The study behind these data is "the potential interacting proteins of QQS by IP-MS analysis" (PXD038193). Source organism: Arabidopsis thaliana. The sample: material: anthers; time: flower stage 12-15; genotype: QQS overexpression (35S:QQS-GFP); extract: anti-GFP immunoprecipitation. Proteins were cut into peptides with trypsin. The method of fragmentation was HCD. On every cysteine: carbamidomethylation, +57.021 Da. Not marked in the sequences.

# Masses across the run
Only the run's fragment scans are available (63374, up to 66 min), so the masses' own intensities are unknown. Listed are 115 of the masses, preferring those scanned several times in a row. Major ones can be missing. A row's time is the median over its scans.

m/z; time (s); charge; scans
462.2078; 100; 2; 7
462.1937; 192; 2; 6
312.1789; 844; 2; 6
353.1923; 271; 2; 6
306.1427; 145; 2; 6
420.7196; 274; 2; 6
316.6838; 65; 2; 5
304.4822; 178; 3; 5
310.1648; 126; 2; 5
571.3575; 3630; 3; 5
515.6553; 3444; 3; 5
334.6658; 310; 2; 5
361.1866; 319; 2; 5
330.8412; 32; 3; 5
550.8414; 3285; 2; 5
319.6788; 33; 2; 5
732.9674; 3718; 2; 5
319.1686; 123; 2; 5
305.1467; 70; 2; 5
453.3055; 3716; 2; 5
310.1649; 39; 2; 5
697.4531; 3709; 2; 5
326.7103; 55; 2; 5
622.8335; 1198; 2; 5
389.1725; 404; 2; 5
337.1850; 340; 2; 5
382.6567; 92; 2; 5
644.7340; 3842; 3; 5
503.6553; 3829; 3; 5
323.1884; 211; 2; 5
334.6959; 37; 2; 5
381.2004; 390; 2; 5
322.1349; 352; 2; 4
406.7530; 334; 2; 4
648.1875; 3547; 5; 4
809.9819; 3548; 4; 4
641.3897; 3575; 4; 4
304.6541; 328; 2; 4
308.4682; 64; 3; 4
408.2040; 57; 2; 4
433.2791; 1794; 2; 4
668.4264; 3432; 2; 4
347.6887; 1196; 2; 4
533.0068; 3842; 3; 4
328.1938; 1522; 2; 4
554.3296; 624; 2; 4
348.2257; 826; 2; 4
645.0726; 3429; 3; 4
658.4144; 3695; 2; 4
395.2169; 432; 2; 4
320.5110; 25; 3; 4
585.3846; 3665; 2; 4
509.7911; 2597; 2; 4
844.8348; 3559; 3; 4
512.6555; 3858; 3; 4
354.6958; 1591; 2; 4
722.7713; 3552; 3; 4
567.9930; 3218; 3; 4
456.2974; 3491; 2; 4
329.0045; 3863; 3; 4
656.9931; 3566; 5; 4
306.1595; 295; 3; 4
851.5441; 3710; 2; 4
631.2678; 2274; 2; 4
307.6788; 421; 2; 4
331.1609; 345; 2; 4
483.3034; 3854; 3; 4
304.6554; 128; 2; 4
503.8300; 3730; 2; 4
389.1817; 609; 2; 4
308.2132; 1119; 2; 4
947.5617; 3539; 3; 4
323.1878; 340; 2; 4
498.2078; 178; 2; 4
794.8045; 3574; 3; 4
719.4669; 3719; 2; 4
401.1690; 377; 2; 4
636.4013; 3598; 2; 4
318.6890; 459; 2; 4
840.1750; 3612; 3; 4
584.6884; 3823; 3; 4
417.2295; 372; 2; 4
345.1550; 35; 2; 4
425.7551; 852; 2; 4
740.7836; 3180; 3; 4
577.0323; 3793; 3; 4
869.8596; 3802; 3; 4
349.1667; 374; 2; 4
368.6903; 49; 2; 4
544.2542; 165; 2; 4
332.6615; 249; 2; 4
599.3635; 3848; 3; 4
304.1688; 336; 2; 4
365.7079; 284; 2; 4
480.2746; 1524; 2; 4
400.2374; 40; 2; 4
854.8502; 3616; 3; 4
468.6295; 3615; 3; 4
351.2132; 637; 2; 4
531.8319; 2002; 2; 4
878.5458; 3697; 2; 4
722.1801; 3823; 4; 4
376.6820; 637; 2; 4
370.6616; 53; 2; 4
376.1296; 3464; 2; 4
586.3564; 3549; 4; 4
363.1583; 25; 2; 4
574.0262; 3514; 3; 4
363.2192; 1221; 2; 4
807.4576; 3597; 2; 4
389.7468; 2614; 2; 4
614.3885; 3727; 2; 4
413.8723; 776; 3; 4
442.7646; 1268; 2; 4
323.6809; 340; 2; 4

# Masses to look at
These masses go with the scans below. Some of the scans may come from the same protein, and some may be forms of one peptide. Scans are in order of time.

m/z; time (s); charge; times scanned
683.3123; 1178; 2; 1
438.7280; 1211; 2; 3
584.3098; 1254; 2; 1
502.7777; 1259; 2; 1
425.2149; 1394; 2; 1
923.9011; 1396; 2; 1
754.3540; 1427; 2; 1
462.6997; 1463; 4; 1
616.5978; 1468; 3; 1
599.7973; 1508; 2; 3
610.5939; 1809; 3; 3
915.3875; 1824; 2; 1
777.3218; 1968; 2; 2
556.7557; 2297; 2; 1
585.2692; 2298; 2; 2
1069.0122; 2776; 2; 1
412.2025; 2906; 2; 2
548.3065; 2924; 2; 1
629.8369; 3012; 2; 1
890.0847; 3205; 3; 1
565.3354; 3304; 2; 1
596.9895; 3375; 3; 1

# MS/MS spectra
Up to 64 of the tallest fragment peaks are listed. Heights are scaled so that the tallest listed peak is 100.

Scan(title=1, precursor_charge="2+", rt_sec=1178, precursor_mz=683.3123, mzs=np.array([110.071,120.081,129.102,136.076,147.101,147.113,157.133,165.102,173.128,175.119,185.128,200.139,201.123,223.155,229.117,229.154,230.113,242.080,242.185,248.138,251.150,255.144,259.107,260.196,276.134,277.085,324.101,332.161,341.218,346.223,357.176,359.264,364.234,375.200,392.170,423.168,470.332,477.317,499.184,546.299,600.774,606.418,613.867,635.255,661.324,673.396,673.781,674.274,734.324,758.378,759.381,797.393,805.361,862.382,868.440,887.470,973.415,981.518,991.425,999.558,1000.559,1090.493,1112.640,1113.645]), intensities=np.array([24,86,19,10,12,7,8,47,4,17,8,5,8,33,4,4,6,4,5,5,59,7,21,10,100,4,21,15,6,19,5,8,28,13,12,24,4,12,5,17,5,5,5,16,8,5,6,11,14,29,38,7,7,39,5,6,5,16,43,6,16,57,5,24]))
What each peak is:
  175.119 y_1 +R
  392.170 y_3 +GC
  635.255 y_5 +NE
  734.324 y_6 +V
  805.361 y_7 +A
  862.382 y_8 +G
  991.425 y_9 +E
  1090.493 y_10 +V
  276.134 b_2 +FQ
  375.200 b_3 +V
  973.415 y_9-H2O
  600.774 y_11-H2O^2+
  259.107 b_2-NH3
  248.138 a_2
  201.123 internal VE-CO
  229.117 internal VE
  357.176 internal QVE
  120.081 imm F
Shortlist:
1. FQVEGAVNEGCR, probability 99%
From: Beta-D-glucopyranosyl abscisate beta-glucosidase (BGLU18, Q9SE50) (or a close relative)

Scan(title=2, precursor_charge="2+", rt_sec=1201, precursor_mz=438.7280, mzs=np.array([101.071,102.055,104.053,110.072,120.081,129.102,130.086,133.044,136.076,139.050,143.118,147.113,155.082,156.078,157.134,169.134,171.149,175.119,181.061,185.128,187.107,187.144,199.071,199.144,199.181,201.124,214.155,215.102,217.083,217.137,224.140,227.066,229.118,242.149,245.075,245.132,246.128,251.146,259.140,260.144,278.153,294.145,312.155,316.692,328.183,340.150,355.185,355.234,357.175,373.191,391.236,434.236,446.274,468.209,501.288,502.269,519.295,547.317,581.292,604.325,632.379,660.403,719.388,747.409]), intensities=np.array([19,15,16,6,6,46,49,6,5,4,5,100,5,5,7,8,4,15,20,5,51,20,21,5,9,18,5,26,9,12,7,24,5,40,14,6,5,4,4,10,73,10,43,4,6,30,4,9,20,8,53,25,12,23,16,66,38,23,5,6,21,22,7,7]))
What each peak is:
  147.113 y_1 +K
  278.153 y_2 +M
  391.236 y_3 +L
  519.295 y_4 +Q
  632.379 y_5 +I
  316.692 y_5^2+
  747.409 y_6 +D
  245.075 b_2 +ED
  129.102 y_1-H2O
  130.086 y_1-NH3
  260.144 y_2-H2O
  502.269 y_4-NH3
  227.066 b_2-H2O
  340.150 b_3-H2O
  468.209 b_4-H2O
  581.292 b_5-H2O
  102.055 a_1
  217.083 a_2
  201.124 internal DI-CO
  214.155 internal IQ-CO
  217.137 internal LM-CO
  229.118 internal DI
  242.149 internal IQ
  245.132 internal LM
  355.234 internal IQL
  357.175 internal DIQ
  373.191 internal QLM
  101.071 imm Q
  104.053 imm M
Shortlist:
1. EDIQLMK, probability 99%
From: Beta-D-glucopyranosyl abscisate beta-glucosidase (BGLU18, Q9SE50) (or a close relative)

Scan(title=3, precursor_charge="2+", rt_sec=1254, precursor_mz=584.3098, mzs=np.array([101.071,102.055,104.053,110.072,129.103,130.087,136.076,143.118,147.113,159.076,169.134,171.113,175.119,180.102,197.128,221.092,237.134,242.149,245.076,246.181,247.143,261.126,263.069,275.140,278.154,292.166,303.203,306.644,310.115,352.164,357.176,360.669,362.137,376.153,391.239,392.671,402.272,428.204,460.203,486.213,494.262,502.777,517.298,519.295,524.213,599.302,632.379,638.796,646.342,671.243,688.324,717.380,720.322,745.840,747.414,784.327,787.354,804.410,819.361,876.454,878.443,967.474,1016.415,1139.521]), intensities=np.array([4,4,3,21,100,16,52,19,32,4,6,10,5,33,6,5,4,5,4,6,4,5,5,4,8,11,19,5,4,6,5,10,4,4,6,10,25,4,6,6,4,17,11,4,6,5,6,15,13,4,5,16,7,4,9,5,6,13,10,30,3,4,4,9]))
Compared with scan 2, this peptide measures about 291.16 Da heavier. Shared peaks include that scan's y_1, y_2, y_3, y_4, y_5 and y_6.
What each peak is:
  147.113 y_1 +K
  278.154 y_2 +M
  391.239 y_3 +L
  519.295 y_4 +Q
  632.379 y_5 +I
  747.414 y_6 +D
  876.454 y_7 +E
  502.777 y_8^2+ +K
  292.166 b_2 +YK
  129.103 y_1-H2O
  130.087 y_1-NH3
  261.126 y_2-NH3
  494.262 y_8-NH3^2+
  275.140 b_2-NH3
  357.176 internal DIQ
  101.071 imm Q
  102.055 imm E
  104.053 imm M
  136.076 imm Y
Shortlist:
1. YKEDIQLMK, probability 99%
From: Beta-D-glucopyranosyl abscisate beta-glucosidase (BGLU18, Q9SE50) (or a close relative)
Another precursor seems to contribute: LM[Oxidation]DVHGDYSAEDVGVK [z=3] - y_2 246.181, y_3 303.203, b_3 376.153, y_4 402.272, y_5 517.298, y_6 646.342, y_7 717.380, b_7 784.327, y_8 804.410, y_9 967.474, y_11 1139.521

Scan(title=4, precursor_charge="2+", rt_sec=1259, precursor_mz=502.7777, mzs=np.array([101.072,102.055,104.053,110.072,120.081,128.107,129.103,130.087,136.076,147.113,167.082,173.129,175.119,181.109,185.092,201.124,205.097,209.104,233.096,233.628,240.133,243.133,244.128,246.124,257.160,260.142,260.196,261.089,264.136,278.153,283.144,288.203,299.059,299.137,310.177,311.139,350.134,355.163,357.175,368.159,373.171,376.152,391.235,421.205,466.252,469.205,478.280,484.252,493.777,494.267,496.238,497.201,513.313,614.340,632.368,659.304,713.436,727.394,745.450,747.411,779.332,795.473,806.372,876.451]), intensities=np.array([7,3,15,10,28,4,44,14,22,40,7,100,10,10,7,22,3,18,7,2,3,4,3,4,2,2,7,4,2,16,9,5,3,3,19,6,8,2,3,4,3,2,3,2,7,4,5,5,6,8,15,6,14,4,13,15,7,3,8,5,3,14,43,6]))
Relative to scan 2, this peptide measures about 128.10 Da heavier. The peaks in common include scan 2's y_1, y_2, y_3, y_5 and y_6. Moved by the same mass: scan 2's b_2 to 373.171 (b_3 here).
What each peak is:
  147.113 y_1 +K
  278.153 y_2 +M
  391.235 y_3 +L
  632.368 y_5 +IQ
  747.411 y_6 +D
  876.451 y_7 +E
  373.171 b_3 +KED
  727.394 b_6 +IQL
  129.103 y_1-H2O
  130.087 y_1-NH3
  260.142 y_2-H2O
  240.133 b_2-H2O
  355.163 b_3-H2O
  421.205 b_7-NH3^2+
  493.777 parent-H2O^2+
  494.267 parent-NH3^2+
  357.175 internal DIQ
  101.072 imm Q
  102.055 imm E
  104.053 imm M
Shortlist:
1. KEDIQLMK, probability 99%
From: Beta-D-glucopyranosyl abscisate beta-glucosidase (BGLU18, Q9SE50) (or a close relative)

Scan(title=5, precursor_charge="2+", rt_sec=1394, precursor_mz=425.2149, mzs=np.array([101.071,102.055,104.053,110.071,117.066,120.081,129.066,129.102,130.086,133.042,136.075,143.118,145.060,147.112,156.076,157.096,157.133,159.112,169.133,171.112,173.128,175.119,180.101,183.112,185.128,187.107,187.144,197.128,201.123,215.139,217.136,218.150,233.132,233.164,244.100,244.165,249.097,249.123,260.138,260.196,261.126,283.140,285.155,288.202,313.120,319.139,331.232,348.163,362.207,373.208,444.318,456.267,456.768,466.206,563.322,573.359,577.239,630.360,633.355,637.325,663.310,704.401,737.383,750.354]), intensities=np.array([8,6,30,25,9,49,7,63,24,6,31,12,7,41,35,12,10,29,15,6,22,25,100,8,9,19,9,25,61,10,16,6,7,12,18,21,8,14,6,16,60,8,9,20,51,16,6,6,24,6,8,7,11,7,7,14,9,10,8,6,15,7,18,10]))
What each peak is:
  156.076 y_1 +H
  319.139 y_2 +Y
  466.206 y_3 +F
  750.354 y_6 +GVQ
  157.096 b_2 +VG
  577.239 y_4-NH3
  129.102 a_2
  285.155 internal GVQ
  101.071 imm Q
  110.071 imm H
  120.081 imm F
  136.075 imm Y
Shortlist:
1. VGVQFYH, probability 80%
From: Beta-D-glucopyranosyl abscisate beta-glucosidase (BGLU18, Q9SE50), if the peptide is right

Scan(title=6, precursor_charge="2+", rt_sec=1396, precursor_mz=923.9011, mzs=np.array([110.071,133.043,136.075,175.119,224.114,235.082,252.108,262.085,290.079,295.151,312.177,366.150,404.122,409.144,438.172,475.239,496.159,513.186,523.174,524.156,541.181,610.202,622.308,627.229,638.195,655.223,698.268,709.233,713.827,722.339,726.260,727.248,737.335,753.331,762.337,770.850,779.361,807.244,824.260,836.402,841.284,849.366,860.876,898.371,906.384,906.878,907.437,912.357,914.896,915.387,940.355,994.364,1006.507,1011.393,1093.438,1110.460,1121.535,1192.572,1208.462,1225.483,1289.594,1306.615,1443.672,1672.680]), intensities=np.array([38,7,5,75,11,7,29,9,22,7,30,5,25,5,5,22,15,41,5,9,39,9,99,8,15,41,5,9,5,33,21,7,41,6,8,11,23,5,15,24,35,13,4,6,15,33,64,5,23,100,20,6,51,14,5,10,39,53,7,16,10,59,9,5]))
What each peak is:
  175.119 y_1 +R
  312.177 y_2 +H
  475.239 y_3 +Y
  622.308 y_4 +F
  737.335 y_5 +D
  836.402 y_6 +V
  907.437 y_7 +A
  1006.507 y_8 +V
  1121.535 y_9 +D
  1192.572 y_10 +A
  1306.615 y_11 +N
  1443.672 y_12 +H
  722.339 y_12^2+
  779.361 y_13^2+ +N
  290.079 b_2 +CE
  404.122 b_3 +N
  541.181 b_4 +H
  655.223 b_5 +N
  726.260 b_6 +A
  841.284 b_7 +D
  940.355 b_8 +V
  1011.393 b_9 +A
  1110.460 b_10 +V
  1225.483 b_11 +D
  1672.680 b_14 +FYH
  295.151 y_2-NH3
  1289.594 y_11-NH3
  713.827 y_12-NH3^2+
  770.850 y_13-NH3^2+
  523.174 b_4-H2O
  524.156 b_4-NH3
  638.195 b_5-NH3
  709.233 b_6-NH3
  824.260 b_7-NH3
  994.364 b_9-NH3
  1093.438 b_10-NH3
  1208.462 b_11-NH3
  133.043 a_1
  262.085 a_2
  513.186 a_4
  627.229 a_5
  698.268 a_6
  912.357 a_8
  914.896 parent-H2O^2+
  915.387 parent-NH3^2+
  224.114 internal NH-CO
  252.108 internal NH
  366.150 internal NHN
  438.172 internal HNAD
  110.071 imm H
  136.075 imm Y
Shortlist:
1. CENHNADVAVDFYHR, probability 99%
From: Beta-D-glucopyranosyl abscisate beta-glucosidase (BGLU18, Q9SE50)

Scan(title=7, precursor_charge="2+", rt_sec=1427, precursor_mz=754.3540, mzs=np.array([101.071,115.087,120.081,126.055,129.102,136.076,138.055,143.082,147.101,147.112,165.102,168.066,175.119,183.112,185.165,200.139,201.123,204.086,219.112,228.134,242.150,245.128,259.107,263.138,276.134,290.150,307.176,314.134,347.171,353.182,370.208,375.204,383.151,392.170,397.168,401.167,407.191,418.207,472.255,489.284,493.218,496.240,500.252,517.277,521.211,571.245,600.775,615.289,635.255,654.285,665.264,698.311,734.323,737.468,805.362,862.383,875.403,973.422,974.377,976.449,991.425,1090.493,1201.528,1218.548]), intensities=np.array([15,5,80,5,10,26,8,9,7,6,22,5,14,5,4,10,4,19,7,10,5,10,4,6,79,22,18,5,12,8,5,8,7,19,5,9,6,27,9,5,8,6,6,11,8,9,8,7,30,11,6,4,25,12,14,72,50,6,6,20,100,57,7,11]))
Relative to scan 1, this peptide measures about 142.08 Da heavier. Shared peaks include that scan's y_1, y_3, y_5, y_6, y_7, y_8, y_9 and y_10. Moved by the same mass: that scan's b_2 to 418.207 (b_4 here), b_3 to 517.277 (b_5 here).
What each peak is:
  175.119 y_1 +R
  392.170 y_3 +GC
  521.211 y_4 +E
  635.255 y_5 +N
  734.323 y_6 +V
  805.362 y_7 +A
  862.383 y_8 +G
  991.425 y_9 +E
  1090.493 y_10 +V
  1218.548 y_11 +Q
  143.082 b_2 +AA
  290.150 b_3 +F
  418.207 b_4 +Q
  517.277 b_5 +V
  973.422 y_9-H2O
  1201.528 y_11-NH3
  600.775 y_11-H2O^2+
  500.252 b_5-NH3
  115.087 a_2
  489.284 a_5
  200.139 internal QV-CO
  219.112 internal AF
  228.134 internal QV
  276.134 internal FQ
  347.171 internal AFQ
  375.204 internal FQV
  101.071 imm Q
  120.081 imm F
Shortlist:
1. AAFQVEGAVNEGCR, probability 99%
From: Beta-D-glucopyranosyl abscisate beta-glucosidase (BGLU18, Q9SE50) (or a close relative)

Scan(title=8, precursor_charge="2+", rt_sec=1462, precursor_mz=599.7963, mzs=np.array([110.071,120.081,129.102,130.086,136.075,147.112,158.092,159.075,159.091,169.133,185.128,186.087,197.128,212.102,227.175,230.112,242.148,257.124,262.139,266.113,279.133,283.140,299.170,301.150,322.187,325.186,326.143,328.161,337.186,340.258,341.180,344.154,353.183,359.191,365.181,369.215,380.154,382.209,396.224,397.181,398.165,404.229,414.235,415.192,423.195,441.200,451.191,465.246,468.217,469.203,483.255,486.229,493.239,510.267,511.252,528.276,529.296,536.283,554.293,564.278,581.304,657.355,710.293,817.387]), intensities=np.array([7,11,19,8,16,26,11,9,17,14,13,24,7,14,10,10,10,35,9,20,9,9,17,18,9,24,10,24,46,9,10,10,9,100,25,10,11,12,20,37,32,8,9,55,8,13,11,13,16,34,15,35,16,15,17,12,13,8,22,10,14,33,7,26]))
What each peak is:
  147.112 y_1 +K
  262.139 y_2 +D
  359.191 y_3 +P
  529.296 y_5 +GL
  657.355 y_7 +GA
  817.387 y_8 +C
  186.087 b_2 +QG
  283.140 b_3 +P
  382.209 b_4 +V
  129.102 y_1-H2O
  130.086 y_1-NH3
  341.180 y_3-H2O
  266.113 b_3-NH3
  365.181 b_4-NH3
  710.293 b_8-NH3
  158.092 a_2
  242.148 internal AGL
  299.170 internal GAGL
Shortlist:
1. QGPVCGAGLPDK, probability 99%
From: Beta-D-glucopyranosyl abscisate beta-glucosidase (BGLU18, Q9SE50)

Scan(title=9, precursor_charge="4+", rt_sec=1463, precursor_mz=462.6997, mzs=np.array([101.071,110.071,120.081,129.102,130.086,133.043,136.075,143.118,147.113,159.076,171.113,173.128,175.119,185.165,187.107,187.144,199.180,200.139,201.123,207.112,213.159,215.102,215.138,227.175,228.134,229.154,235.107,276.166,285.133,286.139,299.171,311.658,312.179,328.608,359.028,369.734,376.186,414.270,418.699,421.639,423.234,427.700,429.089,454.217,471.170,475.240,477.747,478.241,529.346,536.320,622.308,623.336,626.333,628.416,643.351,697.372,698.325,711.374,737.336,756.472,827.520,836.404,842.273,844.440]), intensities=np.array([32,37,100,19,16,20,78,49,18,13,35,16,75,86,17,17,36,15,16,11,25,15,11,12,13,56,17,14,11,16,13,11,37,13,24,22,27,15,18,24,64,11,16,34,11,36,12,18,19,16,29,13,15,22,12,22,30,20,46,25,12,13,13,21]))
Compared with scan 6, the neutral mass is about 0.98 Da heavier. Recurring here: that scan's y_1, y_2, y_3, y_4, y_5 and y_6. Moved by the same mass: that scan's b_7 to 842.273.
What each peak is:
  175.119 y_1 +R
  312.179 y_2 +H
  475.240 y_3 +Y
  622.308 y_4 +F
  311.658 y_4^2+
  737.336 y_5 +D
  836.404 y_6 +V
  328.608 b_5^2+
  842.273 b_7 +AD
  421.639 b_7^2+
  471.170 b_8^2+ +V
  133.043 a_1
  286.139 internal ADV
  110.071 imm H
  120.081 imm F
  136.075 imm Y
Shortlist:
1. CEN[Deamidated]HNADVAVDFYHR, probability 50%
2. CENHN[Deamidated]ADVAVDFYHR, probability 45%
From: Beta-D-glucopyranosyl abscisate beta-glucosidase (BGLU18, Q9SE50)

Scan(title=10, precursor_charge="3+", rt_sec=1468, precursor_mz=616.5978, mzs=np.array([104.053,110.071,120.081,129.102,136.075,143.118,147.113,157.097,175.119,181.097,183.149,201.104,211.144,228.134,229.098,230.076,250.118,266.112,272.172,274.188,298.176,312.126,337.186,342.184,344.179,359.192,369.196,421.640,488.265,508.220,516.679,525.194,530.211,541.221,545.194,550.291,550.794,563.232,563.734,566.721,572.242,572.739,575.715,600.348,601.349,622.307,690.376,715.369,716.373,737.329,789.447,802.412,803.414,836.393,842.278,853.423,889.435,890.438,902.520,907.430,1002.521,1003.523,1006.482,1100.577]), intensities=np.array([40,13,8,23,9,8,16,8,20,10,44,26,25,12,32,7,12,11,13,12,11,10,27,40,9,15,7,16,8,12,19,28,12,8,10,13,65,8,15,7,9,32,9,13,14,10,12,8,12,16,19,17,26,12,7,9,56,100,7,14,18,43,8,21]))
What each peak is:
  175.119 y_1 +R
  622.307 y_4 +FYH
  737.329 y_5 +D
  836.393 y_6 +V
  907.430 y_7 +A
  842.278 b_7
  421.640 b_7^2+
  889.435 y_7-H2O
  110.071 imm H
  120.081 imm F
  136.075 imm Y
Shortlist:
1. CENHN[Deamidated]ADVAVDFYHR, probability 40%
2. CEN[Deamidated]HNADVAVDFYHR, probability 30%
From: Beta-D-glucopyranosyl abscisate beta-glucosidase (BGLU18, Q9SE50), if the peptide is right

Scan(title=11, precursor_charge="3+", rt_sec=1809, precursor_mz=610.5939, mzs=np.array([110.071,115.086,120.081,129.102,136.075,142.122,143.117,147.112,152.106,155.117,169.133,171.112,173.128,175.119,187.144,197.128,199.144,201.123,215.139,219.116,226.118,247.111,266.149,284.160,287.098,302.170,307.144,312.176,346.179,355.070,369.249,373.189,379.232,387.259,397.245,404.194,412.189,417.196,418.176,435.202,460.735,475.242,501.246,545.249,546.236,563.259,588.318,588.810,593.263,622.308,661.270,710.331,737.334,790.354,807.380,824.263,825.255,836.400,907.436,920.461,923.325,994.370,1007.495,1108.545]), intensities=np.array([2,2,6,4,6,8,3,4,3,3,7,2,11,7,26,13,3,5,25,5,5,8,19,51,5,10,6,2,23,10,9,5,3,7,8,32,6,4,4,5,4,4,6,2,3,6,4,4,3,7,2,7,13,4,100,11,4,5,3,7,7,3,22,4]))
What each peak is:
  175.119 y_1 +R
  312.176 y_2 +H
  475.242 y_3 +Y
  622.308 y_4 +F
  737.334 y_5 +D
  836.400 y_6 +V
  907.436 y_7 +A
  824.263 b_7
  923.325 b_8 +V
  994.370 b_9 +A
  110.071 imm H
  120.081 imm F
  136.075 imm Y
Shortlist:
1. CEN[Ammonia-loss]HNADVAVDFYHR, probability 20%
2. CENHN[Ammonia-loss]ADVAVDFYHR, probability 20%
From: Beta-D-glucopyranosyl abscisate beta-glucosidase (BGLU18, Q9SE50), if the peptide is right

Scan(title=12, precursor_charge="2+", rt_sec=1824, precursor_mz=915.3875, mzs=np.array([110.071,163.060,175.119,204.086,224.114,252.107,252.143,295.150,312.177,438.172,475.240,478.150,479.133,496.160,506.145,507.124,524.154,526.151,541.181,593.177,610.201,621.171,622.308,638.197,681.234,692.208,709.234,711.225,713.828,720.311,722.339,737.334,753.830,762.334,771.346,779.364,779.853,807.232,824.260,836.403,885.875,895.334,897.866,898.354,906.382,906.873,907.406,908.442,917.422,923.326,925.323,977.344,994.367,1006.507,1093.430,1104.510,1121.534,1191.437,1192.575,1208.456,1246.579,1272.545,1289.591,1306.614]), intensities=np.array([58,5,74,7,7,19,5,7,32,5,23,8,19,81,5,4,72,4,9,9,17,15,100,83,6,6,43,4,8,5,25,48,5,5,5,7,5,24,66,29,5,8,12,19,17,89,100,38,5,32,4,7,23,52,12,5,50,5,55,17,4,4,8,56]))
Against scan 6, this peptide measures about 17.03 Da lighter. Recurring here: that scan's y_4, y_5, y_6, y_8, y_9, y_10, y_11 and y_12^2+. Shifted by that mass: scan 6's b_4 to 524.154, b_5 to 638.197, b_6 to 709.234, b_7 to 824.260, b_8 to 923.326.
What each peak is:
  175.119 y_1 +R
  312.177 y_2 +H
  475.240 y_3 +Y
  622.308 y_4 +F
  737.334 y_5 +D
  836.403 y_6 +V
  1006.507 y_8 +VA
  1121.534 y_9 +D
  1192.575 y_10 +A
  1306.614 y_11 +N
  722.339 y_12^2+ +H
  524.154 b_4
  638.197 b_5 +N
  709.234 b_6 +A
  824.260 b_7 +D
  923.326 b_8 +V
  994.367 b_9 +A
  1093.430 b_10 +V
  1208.456 b_11 +D
  295.150 y_2-NH3
  720.311 y_5-NH3
  1104.510 y_9-NH3
  1289.591 y_11-NH3
  713.828 y_12-NH3^2+
  762.334 y_13-NH3^2+
  506.145 b_4-H2O
  507.124 b_4-NH3
  621.171 b_5-NH3
  692.208 b_6-NH3
  807.232 b_7-NH3
  977.344 b_9-NH3
  1191.437 b_11-NH3
  496.160 a_4
  610.201 a_5
  895.334 a_8
  906.382 parent-H2O^2+
  906.873 parent-NH3^2+
  224.114 internal HN-CO
  252.107 internal HN
  438.172 internal HNAD
  110.071 imm H
Shortlist:
1. CEN[Ammonia-loss]HNADVAVDFYHR, probability 70%
From: Beta-D-glucopyranosyl abscisate beta-glucosidase (BGLU18, Q9SE50), if the peptide is right

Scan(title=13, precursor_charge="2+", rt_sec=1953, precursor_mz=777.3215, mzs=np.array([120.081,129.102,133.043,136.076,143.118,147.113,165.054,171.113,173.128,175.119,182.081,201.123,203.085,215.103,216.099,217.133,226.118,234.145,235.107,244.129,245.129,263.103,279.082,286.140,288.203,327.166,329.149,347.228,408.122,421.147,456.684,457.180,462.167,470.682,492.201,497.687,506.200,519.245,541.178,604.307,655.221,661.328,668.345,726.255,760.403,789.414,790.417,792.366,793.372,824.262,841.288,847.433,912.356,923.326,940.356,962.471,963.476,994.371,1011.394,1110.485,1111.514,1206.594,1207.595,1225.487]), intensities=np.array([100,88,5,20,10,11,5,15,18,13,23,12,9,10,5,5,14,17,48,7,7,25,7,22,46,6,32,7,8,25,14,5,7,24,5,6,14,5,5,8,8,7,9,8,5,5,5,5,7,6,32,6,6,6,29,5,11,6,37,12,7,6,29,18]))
Against scan 6, this peptide measures about 293.16 Da lighter. Recurring here: scan 6's b_4, b_5, b_6, b_7, b_8, b_9 and b_11. Shifted by that mass: that scan's y_3 to 182.081 (y_1 here), y_4 to 329.149 (y_2 here).
What each peak is:
  182.081 y_1 +Y
  329.149 y_2 +F
  541.178 b_4
  655.221 b_5 +N
  726.255 b_6 +A
  841.288 b_7 +D
  421.147 b_7^2+
  940.356 b_8 +V
  470.682 b_8^2+
  1011.394 b_9 +A
  506.200 b_9^2+
  1225.487 b_11 +VD
  824.262 b_7-NH3
  923.326 b_8-NH3
  462.167 b_8-NH3^2+
  994.371 b_9-NH3
  497.687 b_9-NH3^2+
  133.043 a_1
  912.356 a_8
  143.118 internal VA-CO
  171.113 internal VA
  215.103 internal DV
  235.107 internal DF-CO
  263.103 internal DF
  286.140 internal ADV
  120.081 imm F
  136.076 imm Y
Shortlist:
1. CENHNADVAVDFY, probability 99%
From: Beta-D-glucopyranosyl abscisate beta-glucosidase (BGLU18, Q9SE50)

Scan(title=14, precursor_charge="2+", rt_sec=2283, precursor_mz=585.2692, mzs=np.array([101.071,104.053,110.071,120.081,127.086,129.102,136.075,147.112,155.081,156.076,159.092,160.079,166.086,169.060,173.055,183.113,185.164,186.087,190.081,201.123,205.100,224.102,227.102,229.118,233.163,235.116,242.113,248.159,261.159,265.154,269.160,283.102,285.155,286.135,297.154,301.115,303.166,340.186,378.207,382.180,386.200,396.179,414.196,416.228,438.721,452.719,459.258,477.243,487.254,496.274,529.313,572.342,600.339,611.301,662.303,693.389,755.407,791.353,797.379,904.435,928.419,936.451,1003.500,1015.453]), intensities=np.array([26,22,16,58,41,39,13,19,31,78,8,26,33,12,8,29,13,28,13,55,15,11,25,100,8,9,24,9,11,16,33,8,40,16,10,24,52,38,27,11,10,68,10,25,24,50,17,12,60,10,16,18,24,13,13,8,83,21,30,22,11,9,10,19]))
What each peak is:
  147.112 y_1 +K
  248.159 y_2 +T
  496.274 y_4 +TF
  611.301 y_5 +D
  797.379 y_6 +W
  928.419 y_7 +M
  1015.453 y_8 +S
  155.081 b_2 +GP
  242.113 b_3 +S
  129.102 y_1-H2O
  224.102 b_3-H2O
  127.086 a_2
  104.053 imm M
  120.081 imm F
  159.092 imm W
Shortlist:
1. GPSMWDTFTK, probability 99%
From: Beta-D-glucopyranosyl abscisate beta-glucosidase (BGLU18, Q9SE50)

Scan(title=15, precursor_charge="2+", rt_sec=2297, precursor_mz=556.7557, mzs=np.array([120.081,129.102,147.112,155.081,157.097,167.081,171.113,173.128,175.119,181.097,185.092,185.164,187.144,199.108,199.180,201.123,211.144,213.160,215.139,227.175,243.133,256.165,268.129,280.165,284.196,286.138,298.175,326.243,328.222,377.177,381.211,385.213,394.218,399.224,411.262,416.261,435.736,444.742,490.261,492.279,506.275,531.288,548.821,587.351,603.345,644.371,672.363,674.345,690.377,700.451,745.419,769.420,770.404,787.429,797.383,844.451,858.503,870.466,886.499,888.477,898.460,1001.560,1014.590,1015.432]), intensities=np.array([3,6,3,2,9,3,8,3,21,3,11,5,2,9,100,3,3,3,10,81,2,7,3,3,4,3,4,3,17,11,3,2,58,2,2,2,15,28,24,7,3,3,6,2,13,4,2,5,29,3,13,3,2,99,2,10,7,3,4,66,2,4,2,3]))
What each peak is: no ion series assigned
Shortlist: none found

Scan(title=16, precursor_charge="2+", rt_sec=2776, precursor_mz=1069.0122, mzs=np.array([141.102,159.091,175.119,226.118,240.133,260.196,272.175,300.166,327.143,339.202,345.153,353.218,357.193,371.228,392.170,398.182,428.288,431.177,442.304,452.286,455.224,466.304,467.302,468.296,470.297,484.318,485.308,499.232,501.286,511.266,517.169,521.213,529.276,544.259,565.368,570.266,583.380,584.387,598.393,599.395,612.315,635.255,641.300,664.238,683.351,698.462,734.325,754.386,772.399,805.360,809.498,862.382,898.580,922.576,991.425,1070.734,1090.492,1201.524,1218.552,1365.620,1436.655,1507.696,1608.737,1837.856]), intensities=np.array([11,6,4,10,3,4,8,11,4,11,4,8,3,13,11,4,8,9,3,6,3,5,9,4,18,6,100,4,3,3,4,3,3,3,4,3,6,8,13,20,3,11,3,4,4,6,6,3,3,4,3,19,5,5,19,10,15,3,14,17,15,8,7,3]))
Against scan 7, this peptide measures about 629.32 Da heavier. Recurring here: scan 7's y_4, y_5, y_6, y_7, y_8, y_9, y_10 and y_11. Moved by the same mass: scan 7's b_2 to 772.399 (b_8 here).
What each peak is:
  175.119 y_1 +R
  392.170 y_3 +GC
  521.213 y_4 +E
  635.255 y_5 +N
  734.325 y_6 +V
  805.360 y_7 +A
  862.382 y_8 +G
  991.425 y_9 +E
  1090.492 y_10 +V
  1218.552 y_11 +Q
  1365.620 y_12 +F
  1436.655 y_13 +A
  1507.696 y_14 +A
  1608.737 y_15 +T
  1837.856 y_18 +GTA
  357.193 b_3 +IWG
  529.276 b_5 +TA
  772.399 b_8 +TAA
  1201.524 y_11-NH3
  511.266 b_5-H2O
  612.315 b_6-H2O
  683.351 b_7-H2O
  754.386 b_8-H2O
  272.175 a_2
  327.143 internal WGT-H2O
  345.153 internal WGT
  159.091 imm W
Shortlist:
1. IWGTATAAFQVEGAVNEGCR, probability 99%
From: Beta-D-glucopyranosyl abscisate beta-glucosidase (BGLU18, Q9SE50)

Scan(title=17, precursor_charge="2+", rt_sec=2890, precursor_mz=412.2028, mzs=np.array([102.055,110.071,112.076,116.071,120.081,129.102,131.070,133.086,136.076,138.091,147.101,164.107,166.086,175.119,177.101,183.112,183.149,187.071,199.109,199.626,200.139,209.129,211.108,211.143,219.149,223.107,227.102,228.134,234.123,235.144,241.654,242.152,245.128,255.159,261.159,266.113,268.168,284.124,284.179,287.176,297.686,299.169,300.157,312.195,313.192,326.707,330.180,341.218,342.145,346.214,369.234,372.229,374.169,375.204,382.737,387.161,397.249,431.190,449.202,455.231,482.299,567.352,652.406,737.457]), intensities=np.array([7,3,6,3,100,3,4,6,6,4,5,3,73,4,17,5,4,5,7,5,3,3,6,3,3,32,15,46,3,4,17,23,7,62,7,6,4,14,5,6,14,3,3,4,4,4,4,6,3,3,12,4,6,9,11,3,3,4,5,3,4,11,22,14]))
What each peak is:
  166.086 y_1 +F
  223.107 y_2 +G
  449.202 y_4 +PE
  228.134 b_2 +LN
  375.204 b_3 +F
  431.190 y_4-H2O
  211.108 b_2-NH3
  455.231 b_4-NH3
  200.139 a_2
  187.071 internal EG
  199.109 internal PE-CO
  227.102 internal PE
  245.128 internal FP
  266.113 internal PEG-H2O
  284.124 internal PEG
  374.169 internal FPE
  102.055 imm E
  120.081 imm F
Shortlist:
1. LNFPEGF, probability 85%
From: Beta-D-glucopyranosyl abscisate beta-glucosidase (BGLU18, Q9SE50)

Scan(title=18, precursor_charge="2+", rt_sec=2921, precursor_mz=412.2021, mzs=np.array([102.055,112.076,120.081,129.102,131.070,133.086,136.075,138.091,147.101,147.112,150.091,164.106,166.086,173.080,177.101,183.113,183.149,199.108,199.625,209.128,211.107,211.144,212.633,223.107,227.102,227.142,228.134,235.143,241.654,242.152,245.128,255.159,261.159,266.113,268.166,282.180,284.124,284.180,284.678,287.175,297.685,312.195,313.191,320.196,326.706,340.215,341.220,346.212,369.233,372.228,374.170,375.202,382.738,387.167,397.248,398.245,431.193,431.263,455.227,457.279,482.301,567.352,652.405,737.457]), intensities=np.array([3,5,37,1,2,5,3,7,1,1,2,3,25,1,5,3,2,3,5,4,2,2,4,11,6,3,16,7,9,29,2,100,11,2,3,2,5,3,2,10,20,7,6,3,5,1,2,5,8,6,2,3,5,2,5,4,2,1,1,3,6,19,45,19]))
What each peak is:
  166.086 y_1 +F
  223.107 y_2 +G
  228.134 b_2 +LN
  375.202 b_3 +F
  431.193 y_4-H2O
  211.107 b_2-NH3
  455.227 b_4-NH3
  102.055 imm E
  120.081 imm F
Shortlist:
1. LNFPEGF, probability 35%
From: Beta-D-glucopyranosyl abscisate beta-glucosidase (BGLU18, Q9SE50), if the peptide is right

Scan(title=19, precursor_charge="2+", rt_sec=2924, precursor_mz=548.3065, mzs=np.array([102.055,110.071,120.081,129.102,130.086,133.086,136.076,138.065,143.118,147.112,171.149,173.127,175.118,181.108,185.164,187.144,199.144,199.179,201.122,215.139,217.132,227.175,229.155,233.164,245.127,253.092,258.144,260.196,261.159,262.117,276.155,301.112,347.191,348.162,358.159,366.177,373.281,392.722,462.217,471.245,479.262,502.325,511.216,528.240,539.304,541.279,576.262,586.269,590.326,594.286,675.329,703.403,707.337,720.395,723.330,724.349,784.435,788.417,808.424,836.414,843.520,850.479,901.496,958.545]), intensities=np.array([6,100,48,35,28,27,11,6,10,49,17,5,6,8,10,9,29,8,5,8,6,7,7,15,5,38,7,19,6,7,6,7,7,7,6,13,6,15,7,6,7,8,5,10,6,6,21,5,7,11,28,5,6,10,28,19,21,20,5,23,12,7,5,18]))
What each peak is:
  147.112 y_1 +K
  260.196 y_2 +L
  373.281 y_3 +L
  502.325 y_4 +E
  843.520 y_7 +LID
  958.545 y_8 +D
  253.092 b_2 +HD
  366.177 b_3 +L
  479.262 b_4 +I
  594.286 b_5 +D
  723.330 b_6 +E
  836.414 b_7 +L
  129.102 y_1-H2O
  130.086 y_1-NH3
  348.162 b_3-H2O
  808.424 a_7
  539.304 parent-H2O^2+
  199.179 internal LI-CO
  227.175 internal LI
  358.159 internal IDE
  471.245 internal LIDE
  102.055 imm E
  110.071 imm H
Shortlist:
1. HDLIDELLK, probability 90%
2. HDLIDELIK, probability 10%
From: Beta-D-glucopyranosyl abscisate beta-glucosidase (BGLU18, Q9SE50) (or a close relative)

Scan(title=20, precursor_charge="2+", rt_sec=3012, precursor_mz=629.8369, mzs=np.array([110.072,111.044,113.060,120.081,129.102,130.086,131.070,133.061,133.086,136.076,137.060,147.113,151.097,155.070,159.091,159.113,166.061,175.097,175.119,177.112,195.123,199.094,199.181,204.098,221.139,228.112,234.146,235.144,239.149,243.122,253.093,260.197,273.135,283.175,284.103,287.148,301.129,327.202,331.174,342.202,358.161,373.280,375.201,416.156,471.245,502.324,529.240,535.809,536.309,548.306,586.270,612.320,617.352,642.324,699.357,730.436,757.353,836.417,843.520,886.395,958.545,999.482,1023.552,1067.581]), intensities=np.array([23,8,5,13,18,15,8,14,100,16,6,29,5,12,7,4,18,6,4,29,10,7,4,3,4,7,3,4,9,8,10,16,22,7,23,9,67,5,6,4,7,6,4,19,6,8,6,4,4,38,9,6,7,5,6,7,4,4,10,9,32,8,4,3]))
Relative to scan 19, the neutral mass is about 163.06 Da heavier. The peaks in common include that scan's y_1, y_2, y_3, y_4, y_7 and y_8. Moved by the same mass: scan 19's b_2 to 416.156 (b_3 here), b_3 to 529.240 (b_4 here), b_4 to 642.324 (b_5 here), b_5 to 757.353 (b_6 here), b_6 to 886.395 (b_7 here).
What each peak is:
  147.113 y_1 +K
  260.197 y_2 +L
  373.280 y_3 +L
  502.324 y_4 +E
  617.352 y_5 +D
  730.436 y_6 +I
  843.520 y_7 +L
  958.545 y_8 +D
  548.306 y_9^2+ +H
  301.129 b_2 +YH
  416.156 b_3 +D
  529.240 b_4 +L
  642.324 b_5 +I
  757.353 b_6 +D
  886.395 b_7 +E
  999.482 b_8 +L
  129.102 y_1-H2O
  130.086 y_1-NH3
  273.135 a_2
  253.093 internal HD
  342.202 internal DLI
  358.161 internal IDE
  471.245 internal LIDE
  110.072 imm H
  136.076 imm Y
Shortlist:
1. YHDLIDELLK, probability 90%
2. YHDLIDELIK, probability 10%
From: Beta-D-glucopyranosyl abscisate beta-glucosidase (BGLU18, Q9SE50) (or a close relative)

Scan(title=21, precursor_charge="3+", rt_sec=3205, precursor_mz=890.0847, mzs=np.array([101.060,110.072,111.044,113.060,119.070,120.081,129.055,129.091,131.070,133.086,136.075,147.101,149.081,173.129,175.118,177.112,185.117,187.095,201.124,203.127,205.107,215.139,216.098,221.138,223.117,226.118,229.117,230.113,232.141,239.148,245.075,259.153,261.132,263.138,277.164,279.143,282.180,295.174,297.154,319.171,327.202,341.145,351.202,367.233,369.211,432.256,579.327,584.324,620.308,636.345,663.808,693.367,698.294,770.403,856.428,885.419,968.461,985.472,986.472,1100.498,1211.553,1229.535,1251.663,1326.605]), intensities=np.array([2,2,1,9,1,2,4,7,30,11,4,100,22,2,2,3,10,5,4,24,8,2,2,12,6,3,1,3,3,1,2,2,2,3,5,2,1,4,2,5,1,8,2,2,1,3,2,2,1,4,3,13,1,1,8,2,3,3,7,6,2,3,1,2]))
What each peak is:
  175.118 y_1 +R
  232.141 y_2 +G
  319.171 y_3 +S
  432.256 y_4 +L
  579.327 y_5 +F
  636.345 y_6 +G
  693.367 y_7 +G
  856.428 y_8 +Y
  985.472 y_9 +E
  1100.498 y_10 +D
  1229.535 y_11 +E
  201.124 b_2 +VT
  584.324 b_5 +VFH
  770.403 b_6 +W
  885.419 b_7 +D
  986.472 b_8 +T
  1326.605 b_11 +PQD
  663.808 b_11^2+
  282.180 b_3-H2O
  968.461 b_8-H2O
  173.129 a_2
  341.145 internal PQD
  698.294 internal PQDLED
  110.072 imm H
  120.081 imm F
  136.075 imm Y
Shortlist:
1. VTVFHWDTPQDLEDEYGGFLSGR, probability 99%
From: Beta-D-glucopyranosyl abscisate beta-glucosidase (BGLU18, Q9SE50)

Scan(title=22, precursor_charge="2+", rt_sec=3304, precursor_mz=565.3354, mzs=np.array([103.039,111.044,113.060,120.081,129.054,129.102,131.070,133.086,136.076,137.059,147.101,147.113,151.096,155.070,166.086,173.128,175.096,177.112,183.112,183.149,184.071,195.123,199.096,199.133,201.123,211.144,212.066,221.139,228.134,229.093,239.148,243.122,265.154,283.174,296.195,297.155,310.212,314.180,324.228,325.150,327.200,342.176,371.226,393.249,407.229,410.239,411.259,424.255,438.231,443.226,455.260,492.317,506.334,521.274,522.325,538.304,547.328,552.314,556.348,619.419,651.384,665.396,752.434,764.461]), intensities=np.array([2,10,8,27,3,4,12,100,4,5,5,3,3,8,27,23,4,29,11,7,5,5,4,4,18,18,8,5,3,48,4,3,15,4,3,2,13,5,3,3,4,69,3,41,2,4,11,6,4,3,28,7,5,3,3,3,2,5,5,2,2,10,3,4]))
What each peak is:
  166.086 y_1 +F
  265.154 y_2 +V
  229.093 b_2 +NN
  342.176 b_3 +I
  455.260 b_4 +I
  552.314 b_5 +P
  665.396 b_6 +L
  764.461 b_7 +V
  212.066 b_2-NH3
  325.150 b_3-NH3
  438.231 b_4-NH3
  314.180 a_3
  310.212 internal PLV
  324.228 internal IIP
  411.259 internal PLVT
  120.081 imm F
Shortlist:
1. NNIIPLVTVF, probability 99%
From: Beta-D-glucopyranosyl abscisate beta-glucosidase (BGLU18, Q9SE50)

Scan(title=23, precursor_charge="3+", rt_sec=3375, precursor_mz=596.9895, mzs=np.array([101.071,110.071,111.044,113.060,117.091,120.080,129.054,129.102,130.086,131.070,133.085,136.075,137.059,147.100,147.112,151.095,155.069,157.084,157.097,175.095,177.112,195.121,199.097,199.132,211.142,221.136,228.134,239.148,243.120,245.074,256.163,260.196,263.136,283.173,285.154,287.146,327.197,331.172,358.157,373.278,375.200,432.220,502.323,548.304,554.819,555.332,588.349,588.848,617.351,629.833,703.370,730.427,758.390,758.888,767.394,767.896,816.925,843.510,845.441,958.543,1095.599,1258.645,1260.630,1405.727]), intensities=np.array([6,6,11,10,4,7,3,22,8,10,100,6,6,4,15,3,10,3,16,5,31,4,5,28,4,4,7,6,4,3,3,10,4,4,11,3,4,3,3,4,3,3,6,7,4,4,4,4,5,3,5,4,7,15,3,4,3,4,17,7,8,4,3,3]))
Compared with scan 20, this peptide measures about 530.29 Da heavier. The peaks in common include that scan's y_2, y_3, y_4, y_5, y_6, y_7, y_8 and y_9^2+.
What each peak is:
  147.112 y_1 +K
  260.196 y_2 +L
  373.278 y_3 +L
  502.323 y_4 +E
  617.351 y_5 +D
  730.427 y_6 +I
  843.510 y_7 +L
  958.543 y_8 +D
  1095.599 y_9 +H
  548.304 y_9^2+
  1258.645 y_10 +Y
  629.833 y_10^2+
  1405.727 y_11 +F
  703.370 y_11^2+
  767.394 y_12^2+ +Q
  816.925 y_13^2+ +V
  845.441 y_14^2+ +G
  157.097 b_2 +VG
  256.163 b_3 +V
  130.086 y_1-NH3
  758.390 y_12-H2O^2+
  758.888 y_12-NH3^2+
  129.102 a_2
  285.154 internal GVQ
  358.157 internal IDE
  375.200 internal VQF
  432.220 internal GVQF
  101.071 imm Q
  110.071 imm H
  120.080 imm F
  136.075 imm Y
  767.896 y_12^2+ M+1
Shortlist:
1. VGVQFYHDLIDELLK, probability 99%
From: Beta-D-glucopyranosyl abscisate beta-glucosidase (BGLU18, Q9SE50)

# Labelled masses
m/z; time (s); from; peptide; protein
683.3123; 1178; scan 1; FQVEGAVNEGCR; BGLU18 (or a close relative)
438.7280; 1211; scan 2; EDIQLMK; BGLU18 (or a close relative)
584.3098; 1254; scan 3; YKEDIQLMK; BGLU18 (or a close relative)
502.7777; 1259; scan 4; KEDIQLMK; BGLU18 (or a close relative)
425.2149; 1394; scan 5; VGVQFYH (uncertain); BGLU18, if the peptide is right
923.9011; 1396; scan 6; CENHNADVAVDFYHR; BGLU18
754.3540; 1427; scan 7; AAFQVEGAVNEGCR; BGLU18 (or a close relative)
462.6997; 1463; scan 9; CEN[Deamidated]HNADVAVDFYHR (site uncertain); BGLU18
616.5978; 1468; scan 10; CENHN[Deamidated]ADVAVDFYHR (only a guess); BGLU18, if the peptide is right
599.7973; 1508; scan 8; QGPVCGAGLPDK; BGLU18
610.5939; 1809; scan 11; CEN[Ammonia-loss]HNADVAVDFYHR (only a guess); BGLU18, if the peptide is right
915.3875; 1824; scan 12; CEN[Ammonia-loss]HNADVAVDFYHR (uncertain); BGLU18, if the peptide is right
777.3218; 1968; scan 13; CENHNADVAVDFY; BGLU18
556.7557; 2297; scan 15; unknown; -
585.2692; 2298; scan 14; GPSMWDTFTK; BGLU18
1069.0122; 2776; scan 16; IWGTATAAFQVEGAVNEGCR; BGLU18
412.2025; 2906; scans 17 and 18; LNFPEGF; BGLU18
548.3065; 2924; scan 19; HDLIDELLK; BGLU18 (or a close relative)
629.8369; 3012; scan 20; YHDLIDELLK; BGLU18 (or a close relative)
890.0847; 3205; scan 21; VTVFHWDTPQDLEDEYGGFLSGR; BGLU18
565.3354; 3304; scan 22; NNIIPLVTVF; BGLU18
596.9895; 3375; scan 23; VGVQFYHDLIDELLK; BGLU18

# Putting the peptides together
- Scans 1, 2, 3, 4, 6, 7, 8, 9, 13, 14, 16, 17, 19, 20, 21, 22 and 23: 16 peptides of Beta-D-glucopyranosyl abscisate beta-glucosidase (BGLU18, Q9SE50). These scans cover residues 27-38, 42-78, 84-107 and 136-179 of its 528 residues. 7 of the peptides could also come from a close relative. Scans 5, 10, 11, 12 and 18 may belong here too.